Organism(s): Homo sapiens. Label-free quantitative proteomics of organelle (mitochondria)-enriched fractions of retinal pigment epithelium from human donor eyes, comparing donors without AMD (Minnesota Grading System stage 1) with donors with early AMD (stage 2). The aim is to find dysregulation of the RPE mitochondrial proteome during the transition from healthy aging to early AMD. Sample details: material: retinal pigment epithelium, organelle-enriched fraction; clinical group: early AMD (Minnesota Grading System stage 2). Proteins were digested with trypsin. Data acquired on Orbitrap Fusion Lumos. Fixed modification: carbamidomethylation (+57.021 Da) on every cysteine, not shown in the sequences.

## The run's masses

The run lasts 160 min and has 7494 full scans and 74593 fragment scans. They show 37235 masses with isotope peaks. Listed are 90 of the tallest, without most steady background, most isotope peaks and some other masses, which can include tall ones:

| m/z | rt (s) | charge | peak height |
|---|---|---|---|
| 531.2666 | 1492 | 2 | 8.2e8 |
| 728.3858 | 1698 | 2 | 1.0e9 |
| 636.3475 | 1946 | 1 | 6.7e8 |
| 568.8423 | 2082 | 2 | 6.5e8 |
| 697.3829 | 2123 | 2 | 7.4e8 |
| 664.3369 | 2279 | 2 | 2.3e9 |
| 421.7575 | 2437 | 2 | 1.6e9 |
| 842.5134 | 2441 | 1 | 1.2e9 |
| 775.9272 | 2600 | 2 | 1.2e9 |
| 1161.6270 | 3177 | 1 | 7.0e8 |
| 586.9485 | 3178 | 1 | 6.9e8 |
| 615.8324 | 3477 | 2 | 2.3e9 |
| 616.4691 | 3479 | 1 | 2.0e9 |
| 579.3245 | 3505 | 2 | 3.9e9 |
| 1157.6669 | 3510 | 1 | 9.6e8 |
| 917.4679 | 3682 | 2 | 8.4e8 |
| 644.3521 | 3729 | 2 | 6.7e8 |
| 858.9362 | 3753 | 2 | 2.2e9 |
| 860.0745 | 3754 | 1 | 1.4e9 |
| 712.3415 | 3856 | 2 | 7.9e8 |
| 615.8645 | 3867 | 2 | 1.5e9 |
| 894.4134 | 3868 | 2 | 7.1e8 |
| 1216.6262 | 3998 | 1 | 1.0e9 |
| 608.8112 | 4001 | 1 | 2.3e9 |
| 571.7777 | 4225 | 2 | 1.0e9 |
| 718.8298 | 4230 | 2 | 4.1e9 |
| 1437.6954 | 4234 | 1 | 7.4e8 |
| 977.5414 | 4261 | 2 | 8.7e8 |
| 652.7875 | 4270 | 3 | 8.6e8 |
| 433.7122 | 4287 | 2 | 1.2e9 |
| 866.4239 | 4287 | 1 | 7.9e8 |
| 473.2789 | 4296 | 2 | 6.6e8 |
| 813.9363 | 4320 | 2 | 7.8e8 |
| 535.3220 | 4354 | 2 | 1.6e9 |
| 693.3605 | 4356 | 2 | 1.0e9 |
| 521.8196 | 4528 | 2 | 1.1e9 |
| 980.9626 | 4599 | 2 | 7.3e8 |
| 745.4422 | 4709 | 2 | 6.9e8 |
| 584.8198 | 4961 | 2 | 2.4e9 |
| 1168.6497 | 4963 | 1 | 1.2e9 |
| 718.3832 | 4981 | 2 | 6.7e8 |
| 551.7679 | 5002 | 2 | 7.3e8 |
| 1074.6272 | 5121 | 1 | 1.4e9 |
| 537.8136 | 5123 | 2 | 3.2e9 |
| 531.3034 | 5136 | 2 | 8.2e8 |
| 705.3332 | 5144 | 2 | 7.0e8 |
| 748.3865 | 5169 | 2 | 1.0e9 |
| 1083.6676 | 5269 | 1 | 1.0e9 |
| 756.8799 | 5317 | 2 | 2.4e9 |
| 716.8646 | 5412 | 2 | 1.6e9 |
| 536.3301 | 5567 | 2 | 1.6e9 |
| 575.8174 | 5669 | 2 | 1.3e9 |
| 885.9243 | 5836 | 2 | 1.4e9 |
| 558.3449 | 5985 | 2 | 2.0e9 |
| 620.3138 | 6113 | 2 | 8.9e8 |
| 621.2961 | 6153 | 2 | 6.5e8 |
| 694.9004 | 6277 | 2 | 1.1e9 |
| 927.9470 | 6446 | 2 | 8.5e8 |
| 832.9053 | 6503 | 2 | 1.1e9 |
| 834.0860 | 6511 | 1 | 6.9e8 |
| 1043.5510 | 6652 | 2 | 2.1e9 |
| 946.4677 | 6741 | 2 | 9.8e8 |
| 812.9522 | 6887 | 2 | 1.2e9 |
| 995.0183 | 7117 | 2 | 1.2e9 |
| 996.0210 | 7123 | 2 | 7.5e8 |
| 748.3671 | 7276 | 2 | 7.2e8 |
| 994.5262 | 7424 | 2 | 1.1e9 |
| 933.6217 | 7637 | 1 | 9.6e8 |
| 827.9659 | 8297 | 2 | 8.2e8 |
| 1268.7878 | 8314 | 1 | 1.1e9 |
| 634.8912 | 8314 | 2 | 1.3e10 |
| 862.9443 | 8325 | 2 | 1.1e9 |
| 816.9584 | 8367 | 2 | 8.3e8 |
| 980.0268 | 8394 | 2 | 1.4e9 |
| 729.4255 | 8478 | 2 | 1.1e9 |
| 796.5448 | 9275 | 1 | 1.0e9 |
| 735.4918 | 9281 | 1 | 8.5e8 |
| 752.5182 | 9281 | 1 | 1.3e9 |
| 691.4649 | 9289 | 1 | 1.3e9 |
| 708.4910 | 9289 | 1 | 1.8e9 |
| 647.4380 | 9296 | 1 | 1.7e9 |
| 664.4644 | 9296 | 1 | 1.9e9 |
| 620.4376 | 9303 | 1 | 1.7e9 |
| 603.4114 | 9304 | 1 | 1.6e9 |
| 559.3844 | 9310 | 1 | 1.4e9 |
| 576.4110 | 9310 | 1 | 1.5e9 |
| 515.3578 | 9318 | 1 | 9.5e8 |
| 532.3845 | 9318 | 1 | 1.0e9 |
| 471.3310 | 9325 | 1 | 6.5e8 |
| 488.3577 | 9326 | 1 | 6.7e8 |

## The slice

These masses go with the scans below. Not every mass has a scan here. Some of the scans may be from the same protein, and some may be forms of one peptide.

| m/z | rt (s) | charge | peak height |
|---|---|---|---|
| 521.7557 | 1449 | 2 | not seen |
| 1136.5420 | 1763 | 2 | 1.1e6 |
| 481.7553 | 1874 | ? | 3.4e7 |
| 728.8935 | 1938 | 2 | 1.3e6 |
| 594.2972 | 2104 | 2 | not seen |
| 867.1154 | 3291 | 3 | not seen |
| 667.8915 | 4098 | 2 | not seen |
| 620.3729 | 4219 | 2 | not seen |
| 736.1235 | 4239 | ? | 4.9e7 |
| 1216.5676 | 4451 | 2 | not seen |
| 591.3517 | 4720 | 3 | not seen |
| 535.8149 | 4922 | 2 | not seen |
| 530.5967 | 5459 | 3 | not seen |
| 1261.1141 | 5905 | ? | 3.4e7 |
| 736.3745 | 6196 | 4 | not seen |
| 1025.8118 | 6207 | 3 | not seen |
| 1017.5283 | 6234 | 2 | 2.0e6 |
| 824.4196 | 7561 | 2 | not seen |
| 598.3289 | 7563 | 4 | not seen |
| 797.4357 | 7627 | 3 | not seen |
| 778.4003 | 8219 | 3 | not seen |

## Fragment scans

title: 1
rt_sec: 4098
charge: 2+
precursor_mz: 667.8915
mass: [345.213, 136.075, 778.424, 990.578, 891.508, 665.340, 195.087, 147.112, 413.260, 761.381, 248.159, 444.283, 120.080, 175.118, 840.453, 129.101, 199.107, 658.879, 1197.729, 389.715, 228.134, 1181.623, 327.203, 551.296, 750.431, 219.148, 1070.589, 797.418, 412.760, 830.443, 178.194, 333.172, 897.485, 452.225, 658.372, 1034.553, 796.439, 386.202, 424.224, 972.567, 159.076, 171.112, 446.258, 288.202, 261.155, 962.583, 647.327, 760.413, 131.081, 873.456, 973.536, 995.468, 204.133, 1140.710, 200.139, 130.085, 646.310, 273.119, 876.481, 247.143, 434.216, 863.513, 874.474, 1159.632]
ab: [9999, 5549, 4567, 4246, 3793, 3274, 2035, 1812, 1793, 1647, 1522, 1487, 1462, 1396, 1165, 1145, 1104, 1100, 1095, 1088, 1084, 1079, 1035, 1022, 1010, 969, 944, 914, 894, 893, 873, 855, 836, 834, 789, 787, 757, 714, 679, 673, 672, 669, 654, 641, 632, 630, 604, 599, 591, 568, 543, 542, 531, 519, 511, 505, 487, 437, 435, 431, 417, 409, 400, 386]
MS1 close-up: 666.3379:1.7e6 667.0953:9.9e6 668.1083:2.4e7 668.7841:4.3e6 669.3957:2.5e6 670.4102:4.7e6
Top candidate: HGGSIVNIIVPTK [0.99]
Peaks accounted for: 129.101: y1-H2O, 130.085: y1-NH3, 147.112: y1, 171.112: int. PT-CO, 195.087: b2, 199.107: int. PT, 200.139: int. NI-CO, 228.134: int. NI, 248.159: y2, 327.203: y3-H2O, 333.172: b7++, 345.213: y3, 389.715: b8++, 434.216: b5-H2O, 444.283: y4, 446.258: b9++, 452.225: b5, 551.296: b6, 647.327: b7-H2O, 658.879: precursor-H2O++, 665.340: b7, 750.431: a8, 760.413: b8-H2O, 778.424: b8, 863.513: a9, 874.474: b9-NH3, 891.508: b9, 962.583: a10, 972.567: b10-H2O, 973.536: b10-NH3, 990.578: b10, 1070.589: b11-NH3, 1140.710: y11, 1197.729: y12

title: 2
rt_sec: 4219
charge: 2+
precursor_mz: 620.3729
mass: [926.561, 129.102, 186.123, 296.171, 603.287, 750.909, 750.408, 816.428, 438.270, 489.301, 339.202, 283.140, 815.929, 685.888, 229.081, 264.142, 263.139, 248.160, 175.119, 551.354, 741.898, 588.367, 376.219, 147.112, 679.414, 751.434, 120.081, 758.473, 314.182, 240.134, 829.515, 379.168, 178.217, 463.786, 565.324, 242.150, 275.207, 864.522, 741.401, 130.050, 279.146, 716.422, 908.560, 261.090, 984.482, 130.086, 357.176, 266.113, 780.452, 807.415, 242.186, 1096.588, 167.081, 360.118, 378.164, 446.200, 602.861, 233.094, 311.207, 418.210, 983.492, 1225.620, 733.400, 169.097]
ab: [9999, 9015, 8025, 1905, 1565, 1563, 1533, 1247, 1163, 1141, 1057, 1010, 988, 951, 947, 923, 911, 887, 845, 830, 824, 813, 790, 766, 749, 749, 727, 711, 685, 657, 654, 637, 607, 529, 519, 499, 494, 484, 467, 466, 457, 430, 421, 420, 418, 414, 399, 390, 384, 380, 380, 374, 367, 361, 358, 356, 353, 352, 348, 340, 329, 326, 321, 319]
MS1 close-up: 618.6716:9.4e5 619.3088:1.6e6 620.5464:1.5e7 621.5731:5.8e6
Top candidate: GAGKPAAVVLQTK [0.99]
Peaks accounted for: 129.102: y1-H2O, 130.086: y1-NH3, 147.112: y1, 240.134: int. PAA, 242.150: int. AAV, 248.160: y2, 296.171: b4-H2O, 314.182: b4, 339.202: int. PAAV, 376.219: y3, 438.270: int. PAAVV, 463.786: y9++, 489.301: y4, 551.354: int. PAAVVL, 588.367: y5, 751.434: b9, 758.473: y7, 829.515: y8, 864.522: b10, 908.560: y9-H2O, 926.561: y9

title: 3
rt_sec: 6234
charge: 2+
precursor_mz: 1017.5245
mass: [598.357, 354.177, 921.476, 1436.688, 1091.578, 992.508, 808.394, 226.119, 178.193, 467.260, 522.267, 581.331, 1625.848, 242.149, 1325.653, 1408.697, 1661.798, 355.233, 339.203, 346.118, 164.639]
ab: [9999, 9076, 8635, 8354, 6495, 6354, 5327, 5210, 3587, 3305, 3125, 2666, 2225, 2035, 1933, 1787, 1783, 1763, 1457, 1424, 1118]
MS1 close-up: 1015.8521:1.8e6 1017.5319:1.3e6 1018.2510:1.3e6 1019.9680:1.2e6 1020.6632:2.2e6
Top candidate: GVDHLTNAIAVCGQPQQLL [0.90]
Peaks accounted for: 226.119: int. QP, 242.149: int. QL, 346.118: int. CGQ, 354.177: int. QPQ, 355.233: y3-H2O, 467.260: int. PQQL, 522.267: b5, 581.331: y5-NH3, 598.357: y5, 808.394: b8, 921.476: b9, 992.508: b10, 1091.578: b11, 1408.697: a14, 1436.688: b14, 1625.848: y15, 1661.798: b16

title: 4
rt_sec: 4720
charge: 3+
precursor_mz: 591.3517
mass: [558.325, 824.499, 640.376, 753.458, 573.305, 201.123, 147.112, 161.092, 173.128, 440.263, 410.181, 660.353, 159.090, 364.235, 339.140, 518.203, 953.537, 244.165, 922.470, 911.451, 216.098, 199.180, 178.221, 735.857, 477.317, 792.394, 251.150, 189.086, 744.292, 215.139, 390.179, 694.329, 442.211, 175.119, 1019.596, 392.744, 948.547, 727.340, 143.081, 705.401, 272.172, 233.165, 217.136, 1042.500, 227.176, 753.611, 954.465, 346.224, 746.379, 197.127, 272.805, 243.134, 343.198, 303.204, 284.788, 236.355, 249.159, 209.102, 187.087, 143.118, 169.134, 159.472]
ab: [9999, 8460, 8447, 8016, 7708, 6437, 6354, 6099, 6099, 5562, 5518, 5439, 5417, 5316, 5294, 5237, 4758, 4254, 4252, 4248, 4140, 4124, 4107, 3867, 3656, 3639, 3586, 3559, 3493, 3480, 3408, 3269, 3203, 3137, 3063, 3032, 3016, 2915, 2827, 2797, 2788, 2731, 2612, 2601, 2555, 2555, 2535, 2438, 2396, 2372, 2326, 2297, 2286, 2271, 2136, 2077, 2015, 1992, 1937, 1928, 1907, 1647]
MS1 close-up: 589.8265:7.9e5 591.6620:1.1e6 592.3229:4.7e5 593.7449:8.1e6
Top candidate: ILHLLTQEALSIHGVK [0.99]
Peaks accounted for: 147.112: y1, 199.180: a2, 227.176: b2, 303.204: y3, 343.198: int. LTQ, 346.224: b6++, 364.235: b3, 440.263: y4, 477.317: b4, 558.325: b10-NH3++, 640.376: y6, 753.458: y7, 824.499: y8, 948.547: b8, 953.537: y9, 1019.596: b9

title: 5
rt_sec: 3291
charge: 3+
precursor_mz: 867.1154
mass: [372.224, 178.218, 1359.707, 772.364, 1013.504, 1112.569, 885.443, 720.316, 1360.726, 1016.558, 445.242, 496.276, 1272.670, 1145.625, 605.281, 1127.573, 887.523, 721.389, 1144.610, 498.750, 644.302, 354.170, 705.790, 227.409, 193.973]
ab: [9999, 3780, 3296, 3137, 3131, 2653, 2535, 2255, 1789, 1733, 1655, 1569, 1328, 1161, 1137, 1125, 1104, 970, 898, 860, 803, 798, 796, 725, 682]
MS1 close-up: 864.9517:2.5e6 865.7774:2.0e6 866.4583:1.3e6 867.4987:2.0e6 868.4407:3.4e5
Top candidate: KPASEMQLQVQSQQEELEQLKK [0.90]
Peaks accounted for: 644.302: b6, 772.364: b7, 885.443: b8, 887.523: y7, 1013.504: b9, 1016.558: y8, 1112.569: b10, 1144.610: y9, 1272.670: y10, 1359.707: y11

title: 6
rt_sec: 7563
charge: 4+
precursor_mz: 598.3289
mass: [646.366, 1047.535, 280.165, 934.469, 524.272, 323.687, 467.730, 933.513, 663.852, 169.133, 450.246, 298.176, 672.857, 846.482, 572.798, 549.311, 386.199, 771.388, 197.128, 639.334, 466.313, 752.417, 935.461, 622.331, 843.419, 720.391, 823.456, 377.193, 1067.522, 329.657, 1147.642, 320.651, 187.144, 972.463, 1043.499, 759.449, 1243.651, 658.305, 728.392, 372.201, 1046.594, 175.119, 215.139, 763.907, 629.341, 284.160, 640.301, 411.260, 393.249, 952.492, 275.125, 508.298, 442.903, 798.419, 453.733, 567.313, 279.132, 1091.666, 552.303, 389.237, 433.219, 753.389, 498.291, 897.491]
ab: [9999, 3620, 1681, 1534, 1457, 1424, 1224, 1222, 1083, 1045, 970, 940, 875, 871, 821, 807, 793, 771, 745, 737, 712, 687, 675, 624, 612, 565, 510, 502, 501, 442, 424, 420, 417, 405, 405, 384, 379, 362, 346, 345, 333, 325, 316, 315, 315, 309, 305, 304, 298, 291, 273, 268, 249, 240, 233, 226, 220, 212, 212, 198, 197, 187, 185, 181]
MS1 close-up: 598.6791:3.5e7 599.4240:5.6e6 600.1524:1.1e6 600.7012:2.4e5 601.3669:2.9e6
Top candidate: HHGPQTLYLPVTLSSIPVFQR [0.99]
Peaks accounted for: 169.133: int. PV-CO, 175.119: y1, 187.144: int. TL-CO, 197.128: int. PV, 215.139: int. TL, 275.125: b2, 279.132: b5++, 280.165: int. PVT-H2O, 298.176: int. PVT, 320.651: b6-H2O++, 323.687: y5++, 329.657: b6++, 377.193: b7-H2O++, 386.199: b7++, 411.260: int. LPVT, 433.219: y3-NH3, 450.246: y3, 467.730: b8++, 498.291: int. PVTLS, 524.272: b9++, 549.311: y4, 572.798: b10++, 622.331: b11++, 629.341: y5-NH3, 646.366: y5, 658.305: b6, 663.852: b12-H2O++, 672.857: b12++, 720.391: b13-H2O++, 759.449: y6, 763.907: b14-H2O++, 771.388: b7, 846.482: y7, 933.513: y8, 1046.594: y9, 1047.535: b9, 1147.642: y10, 1243.651: b11
Probable co-eluting peptide: RLPVMMDEALSYLEK [z=3] - 389.237: y3, 466.313: b4, 552.303: y4, 639.334: y5, 728.392: b6, 752.417: y6, 823.456: y7, 843.419: b7, 952.492: y8, 972.463: b8, 1043.499: b9, 1067.522: y9

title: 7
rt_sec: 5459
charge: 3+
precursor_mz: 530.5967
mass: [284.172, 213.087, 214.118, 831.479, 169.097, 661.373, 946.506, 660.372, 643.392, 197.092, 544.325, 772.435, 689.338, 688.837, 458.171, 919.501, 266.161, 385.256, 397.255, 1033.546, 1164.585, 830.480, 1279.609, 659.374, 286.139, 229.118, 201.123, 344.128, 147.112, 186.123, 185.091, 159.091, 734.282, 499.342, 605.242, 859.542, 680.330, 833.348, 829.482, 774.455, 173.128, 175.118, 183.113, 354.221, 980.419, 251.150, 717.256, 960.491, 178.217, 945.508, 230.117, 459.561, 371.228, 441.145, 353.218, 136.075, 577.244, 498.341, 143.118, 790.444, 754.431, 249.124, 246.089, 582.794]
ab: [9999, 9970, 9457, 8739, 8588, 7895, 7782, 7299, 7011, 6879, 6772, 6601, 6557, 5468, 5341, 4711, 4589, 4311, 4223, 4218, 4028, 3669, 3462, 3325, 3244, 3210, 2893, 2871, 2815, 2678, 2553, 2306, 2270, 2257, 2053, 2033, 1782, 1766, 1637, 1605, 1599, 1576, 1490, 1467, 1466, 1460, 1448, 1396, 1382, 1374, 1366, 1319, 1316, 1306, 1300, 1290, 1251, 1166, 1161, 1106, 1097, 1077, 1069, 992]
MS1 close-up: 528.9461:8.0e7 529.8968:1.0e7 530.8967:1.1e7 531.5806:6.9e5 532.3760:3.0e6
Top candidate: VNPDMNFEVFIHK [0.99]
Peaks accounted for: 147.112: y1, 186.123: a2, 197.092: b2-NH3, 214.118: b2, 266.161: y2-H2O, 284.172: y2, 344.128: int. PDM, 397.255: y3, 458.171: int. NPDM, 459.561: y11+++, 544.325: y4, 582.794: y9++, 605.242: int. PDMNF, 643.392: y5, 680.330: y11-NH3++, 688.837: y11++, 689.338: y11++ isotope, 734.282: int. PDMNFE, 754.431: y6-H2O, 772.435: y6, 919.501: y7, 1033.546: y8, 1164.585: y9, 1279.609: y10

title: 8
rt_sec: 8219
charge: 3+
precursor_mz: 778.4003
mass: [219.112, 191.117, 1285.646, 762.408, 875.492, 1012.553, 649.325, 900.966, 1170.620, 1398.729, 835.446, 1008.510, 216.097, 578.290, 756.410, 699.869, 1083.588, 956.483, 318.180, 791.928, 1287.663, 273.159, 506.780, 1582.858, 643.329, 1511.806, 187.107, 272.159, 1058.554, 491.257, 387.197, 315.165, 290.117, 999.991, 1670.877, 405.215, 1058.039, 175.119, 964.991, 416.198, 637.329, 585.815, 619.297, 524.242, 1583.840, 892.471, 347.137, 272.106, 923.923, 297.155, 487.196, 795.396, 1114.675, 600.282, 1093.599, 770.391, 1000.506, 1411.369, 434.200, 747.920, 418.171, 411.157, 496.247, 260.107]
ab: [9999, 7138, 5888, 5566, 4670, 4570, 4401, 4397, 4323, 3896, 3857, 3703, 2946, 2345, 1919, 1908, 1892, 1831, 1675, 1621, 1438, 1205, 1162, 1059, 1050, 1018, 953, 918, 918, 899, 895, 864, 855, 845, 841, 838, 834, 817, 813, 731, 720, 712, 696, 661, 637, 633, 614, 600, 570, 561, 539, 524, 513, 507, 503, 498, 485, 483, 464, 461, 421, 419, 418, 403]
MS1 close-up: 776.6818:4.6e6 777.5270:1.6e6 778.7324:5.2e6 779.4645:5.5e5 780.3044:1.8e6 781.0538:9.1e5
Top candidate: FAVSQMSALLDSAHLLASSTQR [0.99]
Peaks accounted for: 175.119: y1, 187.107: int. VS, 191.117: a2, 216.097: int. SQ, 219.112: b2, 260.107: int. QM, 272.106: int. MSA-H2O, 272.159: int. SAL, 290.117: int. MSA, 297.155: int. VSQ-H2O, 315.165: int. VSQ, 318.180: b3, 347.137: int. SQM, 405.215: b4, 491.257: y4, 506.780: y9++, 578.290: y5, 585.815: y11++, 643.329: y12++, 649.325: y6, 699.869: y13++, 756.410: y14++, 762.408: y7, 791.928: y15++, 835.446: y16++, 875.492: y8, 900.966: y17++, 956.483: b19-H2O++, 964.991: y18++, 999.991: y19-NH3++, 1008.510: y19++, 1012.553: y9, 1058.039: y20++, 1083.588: y10, 1170.620: y11, 1285.646: y12, 1398.729: y13, 1511.806: y14, 1582.858: y15

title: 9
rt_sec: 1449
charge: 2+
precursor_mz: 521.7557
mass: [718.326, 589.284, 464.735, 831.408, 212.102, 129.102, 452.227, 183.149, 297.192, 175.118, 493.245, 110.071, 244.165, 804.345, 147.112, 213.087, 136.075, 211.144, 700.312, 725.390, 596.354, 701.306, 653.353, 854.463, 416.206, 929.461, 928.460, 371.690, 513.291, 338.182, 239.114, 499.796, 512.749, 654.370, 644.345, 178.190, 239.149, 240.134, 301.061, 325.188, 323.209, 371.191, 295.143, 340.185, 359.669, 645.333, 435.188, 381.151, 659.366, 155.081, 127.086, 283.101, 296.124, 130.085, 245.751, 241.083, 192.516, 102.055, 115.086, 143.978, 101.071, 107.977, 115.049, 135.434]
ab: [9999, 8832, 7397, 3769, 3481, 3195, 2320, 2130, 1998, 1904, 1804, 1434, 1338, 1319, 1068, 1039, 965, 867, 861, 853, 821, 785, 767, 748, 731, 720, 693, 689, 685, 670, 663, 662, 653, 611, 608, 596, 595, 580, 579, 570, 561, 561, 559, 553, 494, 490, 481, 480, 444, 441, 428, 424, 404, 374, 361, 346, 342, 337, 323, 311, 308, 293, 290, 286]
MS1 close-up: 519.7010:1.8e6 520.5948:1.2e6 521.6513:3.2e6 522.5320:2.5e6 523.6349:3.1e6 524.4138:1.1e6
Top candidate: GGPLEHNYR [0.99]
Peaks accounted for: 102.055: immonium E, 110.071: immonium H, 115.049: b2, 127.086: int. GP-CO, 136.075: immonium Y, 155.081: int. GP, 175.118: y1, 183.149: int. PL-CO, 211.144: int. PL, 212.102: b3, 295.143: y4++, 297.192: a4, 325.188: b4, 338.182: y2, 340.185: int. PLE, 359.669: y5++, 381.151: int. EHN, 416.206: y6++, 452.227: y3, 464.735: y7++, 493.245: y8++, 512.749: precursor-H2O++, 589.284: y4, 700.312: y5-H2O, 701.306: y5-NH3, 718.326: y5, 831.408: y6, 928.460: y7, 929.461: y7 isotope

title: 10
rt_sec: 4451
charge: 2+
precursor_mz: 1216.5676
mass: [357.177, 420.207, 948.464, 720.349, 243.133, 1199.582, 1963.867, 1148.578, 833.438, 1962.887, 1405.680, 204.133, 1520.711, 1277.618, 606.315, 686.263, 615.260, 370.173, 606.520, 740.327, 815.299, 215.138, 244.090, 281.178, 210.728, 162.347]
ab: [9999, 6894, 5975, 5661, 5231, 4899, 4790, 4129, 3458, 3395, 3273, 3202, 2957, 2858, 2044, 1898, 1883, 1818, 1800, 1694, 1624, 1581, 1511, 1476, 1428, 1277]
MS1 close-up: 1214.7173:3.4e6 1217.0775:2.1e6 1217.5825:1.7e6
Top candidate: LENLPDTEDQETVDINSVSEGK [0.99]
Peaks accounted for: 204.133: y2, 215.138: a2, 243.133: b2, 357.177: b3, 420.207: y4, 606.315: y6, 686.263: int. PDTEDQ, 720.349: y7, 833.438: y8, 948.464: y9, 1148.578: y11, 1277.618: y12, 1405.680: y13, 1520.711: y14, 1962.887: y18

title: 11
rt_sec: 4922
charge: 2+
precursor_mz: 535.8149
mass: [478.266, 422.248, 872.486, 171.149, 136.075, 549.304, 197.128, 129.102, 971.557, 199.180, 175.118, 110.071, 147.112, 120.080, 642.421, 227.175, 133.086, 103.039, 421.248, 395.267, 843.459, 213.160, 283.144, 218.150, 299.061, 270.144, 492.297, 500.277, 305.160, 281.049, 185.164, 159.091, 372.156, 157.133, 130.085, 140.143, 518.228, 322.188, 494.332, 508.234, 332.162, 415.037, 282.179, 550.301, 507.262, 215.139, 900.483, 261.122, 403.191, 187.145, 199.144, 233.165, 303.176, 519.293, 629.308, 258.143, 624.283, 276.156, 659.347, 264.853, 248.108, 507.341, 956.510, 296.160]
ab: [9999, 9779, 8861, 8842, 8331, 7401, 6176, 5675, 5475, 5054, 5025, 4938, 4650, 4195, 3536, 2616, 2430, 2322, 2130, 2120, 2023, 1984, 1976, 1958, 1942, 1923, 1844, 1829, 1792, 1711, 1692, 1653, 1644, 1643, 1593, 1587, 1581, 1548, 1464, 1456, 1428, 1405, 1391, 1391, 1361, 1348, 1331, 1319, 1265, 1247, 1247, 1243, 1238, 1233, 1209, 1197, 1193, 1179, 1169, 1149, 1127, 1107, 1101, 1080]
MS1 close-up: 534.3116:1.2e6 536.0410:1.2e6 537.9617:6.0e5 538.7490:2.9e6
Top candidate: VVD(-18.01)LLAPYAK [0.90]
Peaks accounted for: 129.102: y1-H2O, 130.085: y1-NH3, 136.075: immonium Y, 147.112: y1, 171.149: a2, 199.144: b2, 218.150: y2, 296.160: b3, 332.162: int. APY, 395.267: int. LLAP, 478.266: y4, 549.304: y5, 872.486: y8, 971.557: y9

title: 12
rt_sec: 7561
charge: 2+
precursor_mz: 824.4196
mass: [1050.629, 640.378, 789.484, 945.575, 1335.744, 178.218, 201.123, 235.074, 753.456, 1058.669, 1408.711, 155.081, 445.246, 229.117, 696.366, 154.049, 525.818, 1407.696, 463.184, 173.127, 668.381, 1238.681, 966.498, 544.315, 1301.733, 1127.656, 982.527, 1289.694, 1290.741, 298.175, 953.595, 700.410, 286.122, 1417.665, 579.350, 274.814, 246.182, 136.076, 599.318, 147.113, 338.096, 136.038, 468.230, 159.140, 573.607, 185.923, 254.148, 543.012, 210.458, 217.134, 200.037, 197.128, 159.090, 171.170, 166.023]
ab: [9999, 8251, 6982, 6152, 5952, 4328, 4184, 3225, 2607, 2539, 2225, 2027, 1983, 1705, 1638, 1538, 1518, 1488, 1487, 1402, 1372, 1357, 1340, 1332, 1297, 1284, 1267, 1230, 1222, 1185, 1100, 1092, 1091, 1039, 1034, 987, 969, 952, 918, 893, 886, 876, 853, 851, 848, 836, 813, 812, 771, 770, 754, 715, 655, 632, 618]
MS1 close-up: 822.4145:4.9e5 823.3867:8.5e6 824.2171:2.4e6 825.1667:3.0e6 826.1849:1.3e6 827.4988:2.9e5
Top candidate: no peptide assigned
A peptide near this m/z would explain some peaks: TVIPGMPTVIPPGLTR [z=2] - 201.123: b2, 599.318: b6, 640.378: y6, 753.456: y7, 1050.629: y10, 1335.744: y13

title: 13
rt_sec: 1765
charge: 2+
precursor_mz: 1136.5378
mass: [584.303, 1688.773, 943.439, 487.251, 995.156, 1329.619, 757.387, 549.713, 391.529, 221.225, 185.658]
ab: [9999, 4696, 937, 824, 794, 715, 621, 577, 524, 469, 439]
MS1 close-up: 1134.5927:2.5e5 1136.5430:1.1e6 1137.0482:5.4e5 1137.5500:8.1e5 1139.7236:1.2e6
Top candidate: KNDKEAAGEGPALYEDPPDQK [0.60]
Peaks accounted for: 487.251: y4, 584.303: y5, 757.387: b7, 943.439: b9, 1329.619: y12, 1688.773: b16

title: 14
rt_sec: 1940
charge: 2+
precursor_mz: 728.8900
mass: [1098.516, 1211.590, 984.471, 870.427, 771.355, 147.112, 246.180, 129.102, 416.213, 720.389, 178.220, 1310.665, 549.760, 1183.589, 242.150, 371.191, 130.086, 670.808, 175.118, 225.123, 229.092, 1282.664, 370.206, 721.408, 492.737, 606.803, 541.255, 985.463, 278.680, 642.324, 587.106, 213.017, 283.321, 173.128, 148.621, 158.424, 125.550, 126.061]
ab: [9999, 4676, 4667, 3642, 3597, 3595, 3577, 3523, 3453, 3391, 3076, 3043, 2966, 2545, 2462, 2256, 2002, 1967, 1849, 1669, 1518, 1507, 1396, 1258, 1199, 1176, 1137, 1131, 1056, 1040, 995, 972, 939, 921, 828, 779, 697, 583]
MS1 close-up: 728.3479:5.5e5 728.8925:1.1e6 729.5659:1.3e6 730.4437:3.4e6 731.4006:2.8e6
Top candidate: IRNEEEVNNLVK [0.99]
Peaks accounted for: 129.102: y1-H2O, 130.086: y1-NH3, 147.112: y1, 229.092: int. NN, 246.180: y2, 492.737: b8++, 549.760: b9++, 642.324: b5, 771.355: b6, 870.427: b7, 984.471: b8, 1098.516: b9, 1211.590: b10, 1282.664: a11, 1310.665: b11

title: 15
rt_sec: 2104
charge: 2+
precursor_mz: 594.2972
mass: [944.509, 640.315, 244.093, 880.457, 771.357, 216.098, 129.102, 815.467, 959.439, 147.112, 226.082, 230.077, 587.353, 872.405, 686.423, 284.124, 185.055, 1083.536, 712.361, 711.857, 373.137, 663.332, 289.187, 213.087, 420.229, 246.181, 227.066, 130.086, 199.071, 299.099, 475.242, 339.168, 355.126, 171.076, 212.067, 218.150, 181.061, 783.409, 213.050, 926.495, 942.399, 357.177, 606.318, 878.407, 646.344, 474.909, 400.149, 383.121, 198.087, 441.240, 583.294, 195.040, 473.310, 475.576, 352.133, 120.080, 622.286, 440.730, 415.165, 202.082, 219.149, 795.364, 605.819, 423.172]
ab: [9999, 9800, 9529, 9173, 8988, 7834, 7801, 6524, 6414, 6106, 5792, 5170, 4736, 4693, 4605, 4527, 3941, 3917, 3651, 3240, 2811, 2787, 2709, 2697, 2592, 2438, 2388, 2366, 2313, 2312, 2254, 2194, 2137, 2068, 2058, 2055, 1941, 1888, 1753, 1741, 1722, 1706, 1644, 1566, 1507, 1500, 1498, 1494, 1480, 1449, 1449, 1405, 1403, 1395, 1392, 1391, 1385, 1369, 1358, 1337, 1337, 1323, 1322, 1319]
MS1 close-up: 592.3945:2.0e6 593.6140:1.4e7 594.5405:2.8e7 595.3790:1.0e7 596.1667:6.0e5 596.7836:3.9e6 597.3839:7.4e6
Relative to scan 14, the neutral mass is about 269.19 Da lighter. The peaks in common include scan 14's y1 and y2. Moved by the same mass: that scan's b5 to 373.137 (b3 here).
Top candidate: NEEEVNNLVK [0.99]
Peaks accounted for: 129.102: y1-H2O, 130.086: y1-NH3, 147.112: y1, 216.098: a2, 226.082: b2-H2O, 227.066: b2-NH3, 244.093: b2, 246.181: y2, 355.126: b3-H2O, 373.137: b3, 473.310: y4, 587.353: y5, 686.423: y6, 815.467: y7, 926.495: y8-H2O, 944.509: y8
Probable co-eluting peptide: DNSTMGYMAAK [z=2] - 218.150: y2, 230.077: b2, 289.187: y3, 420.229: y4, 583.294: y5, 640.315: y6, 771.357: y7, 872.405: y8, 959.439: y9

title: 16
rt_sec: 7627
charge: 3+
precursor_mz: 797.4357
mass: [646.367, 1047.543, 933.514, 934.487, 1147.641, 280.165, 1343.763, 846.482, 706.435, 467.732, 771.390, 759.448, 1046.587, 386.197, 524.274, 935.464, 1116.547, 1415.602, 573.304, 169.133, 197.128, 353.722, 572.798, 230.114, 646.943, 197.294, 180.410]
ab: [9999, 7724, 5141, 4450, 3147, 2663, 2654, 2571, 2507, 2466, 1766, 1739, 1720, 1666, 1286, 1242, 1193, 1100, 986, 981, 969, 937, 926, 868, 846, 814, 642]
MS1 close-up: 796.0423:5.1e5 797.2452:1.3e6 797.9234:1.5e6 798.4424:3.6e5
The same neutral mass as scan 6, in a different charge state. Shared peaks include that scan's b9++, b10++, y5, y6, y7, y8, y9 and y10.
Top candidate: HHGPQTLYLPVTLSSIPVFQR [0.99]
Peaks accounted for: 169.133: int. PV-CO, 197.128: int. PV, 230.114: int. QT, 386.197: b7++, 467.732: b8++, 524.274: b9++, 572.798: b10++, 573.304: b10++ isotope, 646.367: y5, 759.448: y6, 771.390: b7, 846.482: y7, 933.514: y8, 1046.587: y9, 1047.543: b9, 1147.641: y10, 1343.763: y12

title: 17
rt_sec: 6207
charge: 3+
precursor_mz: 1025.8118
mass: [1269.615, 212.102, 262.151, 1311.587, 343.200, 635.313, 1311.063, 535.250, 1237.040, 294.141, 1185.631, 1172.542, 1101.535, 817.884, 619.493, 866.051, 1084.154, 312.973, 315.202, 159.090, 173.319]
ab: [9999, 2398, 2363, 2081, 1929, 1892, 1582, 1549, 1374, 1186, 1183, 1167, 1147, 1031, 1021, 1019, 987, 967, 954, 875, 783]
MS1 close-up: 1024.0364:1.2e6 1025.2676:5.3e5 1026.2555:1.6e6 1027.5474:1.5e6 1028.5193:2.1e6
Top candidate: ASALLFSSDEEDQWNIPASQTHLASDSR [0.90]
Peaks accounted for: 159.090: immonium W, 212.102: b3-H2O, 262.151: y2, 315.202: a4, 343.200: b4, 535.250: y5, 635.313: y12++, 1101.535: y10, 1172.542: y11, 1237.040: y22++, 1269.615: y12

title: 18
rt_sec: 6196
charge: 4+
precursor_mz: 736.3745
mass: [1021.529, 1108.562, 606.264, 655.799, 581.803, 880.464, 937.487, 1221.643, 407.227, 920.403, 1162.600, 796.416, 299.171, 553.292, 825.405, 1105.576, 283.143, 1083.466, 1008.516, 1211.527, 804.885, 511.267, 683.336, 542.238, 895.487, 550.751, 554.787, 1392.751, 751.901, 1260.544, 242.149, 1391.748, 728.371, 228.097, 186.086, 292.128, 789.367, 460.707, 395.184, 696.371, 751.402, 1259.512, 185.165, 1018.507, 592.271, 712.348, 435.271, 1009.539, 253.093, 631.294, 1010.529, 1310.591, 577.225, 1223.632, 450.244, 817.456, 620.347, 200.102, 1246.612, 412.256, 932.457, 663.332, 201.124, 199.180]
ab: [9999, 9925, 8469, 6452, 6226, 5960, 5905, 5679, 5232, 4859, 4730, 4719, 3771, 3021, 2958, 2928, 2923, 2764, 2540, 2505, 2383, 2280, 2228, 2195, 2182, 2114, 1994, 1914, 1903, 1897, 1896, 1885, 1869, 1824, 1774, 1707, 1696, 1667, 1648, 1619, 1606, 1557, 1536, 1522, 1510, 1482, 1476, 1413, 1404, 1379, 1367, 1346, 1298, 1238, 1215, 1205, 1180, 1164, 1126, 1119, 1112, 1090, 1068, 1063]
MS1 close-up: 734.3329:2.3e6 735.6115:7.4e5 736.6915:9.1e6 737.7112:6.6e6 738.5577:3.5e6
Top candidate: DHLHQTGMYQVIQGIISPVNDTYGKK [0.98]
Peaks accounted for: 186.086: int. QG, 201.124: int. IS, 242.149: int. IQ, 253.093: b2, 292.128: int. YQ, 299.171: int. IQG, 395.184: b7++, 412.256: int. IQGI, 460.707: b8++, 511.267: y9++, 542.238: b9++, 554.787: y10++, 606.264: b10++, 631.294: b5, 655.799: b11++, 696.371: y13++, 712.348: b12++, 751.402: y14-H2O++, 751.901: y14-NH3++, 789.367: b7, 804.885: b14++, 825.405: y7, 920.403: b8, 1021.529: y9, 1083.466: b9, 1108.562: y10, 1211.527: b10, 1221.643: y11, 1310.591: b11, 1391.748: y13, 1392.751: y13 isotope

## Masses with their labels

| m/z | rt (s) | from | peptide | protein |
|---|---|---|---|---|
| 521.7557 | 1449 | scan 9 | GGPLEHNYR | CA5B |
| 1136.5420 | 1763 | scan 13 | KNDKEAAGEGPALYEDPPDQK (uncertain) | APEX1, if the peptide is right |
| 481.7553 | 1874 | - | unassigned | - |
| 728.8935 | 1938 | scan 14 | IRNEEEVNNLVK | PECR |
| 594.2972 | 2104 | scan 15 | NEEEVNNLVK | PECR |
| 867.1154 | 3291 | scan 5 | KPASEMQLQVQSQQEELEQLKK | TBC1D2B |
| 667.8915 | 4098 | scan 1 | HGGSIVNIIVPTK | PECR |
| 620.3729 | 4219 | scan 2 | GAGKPAAVVLQTK | GANAB |
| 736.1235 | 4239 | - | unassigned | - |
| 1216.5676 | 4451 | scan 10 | LENLPDTEDQETVDINSVSEGK | SLK |
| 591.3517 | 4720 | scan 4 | ILHLLTQEALSIHGVK | ALDH18A1 |
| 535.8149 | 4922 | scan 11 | VVD(-18.01)LLAPYAK | ATP5F1B |
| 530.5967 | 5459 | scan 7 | VNPDMNFEVFIHK | RRAGC |
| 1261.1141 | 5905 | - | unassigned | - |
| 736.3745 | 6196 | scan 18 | DHLHQTGMYQVIQGIISPVNDTYGKK | NMNAT3 |
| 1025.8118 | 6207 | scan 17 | ASALLFSSDEEDQWNIPASQTHLASDSR | WASHC2A (or a close relative) |
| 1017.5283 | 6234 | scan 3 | GVDHLTNAIAVCGQPQQLL | TOMM20 |
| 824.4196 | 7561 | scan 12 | unassigned | - |
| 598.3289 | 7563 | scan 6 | HHGPQTLYLPVTLSSIPVFQR | GANAB |
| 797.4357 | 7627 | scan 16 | HHGPQTLYLPVTLSSIPVFQR | GANAB |
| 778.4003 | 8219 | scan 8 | FAVSQMSALLDSAHLLASSTQR | AP3D1 |

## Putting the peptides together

- Scans 1, 14 and 15: 3 peptides of Peroxisomal trans-2-enoyl-CoA reductase (PECR, Q9BY49). These scans cover residues 81-92 and 150-162 of its 303 residues.
- Scans 2, 6 and 16: 2 peptides of Neutral alpha-glucosidase AB (GANAB, Q14697). These scans cover residues 785-805 and 896-908 of its 944 residues.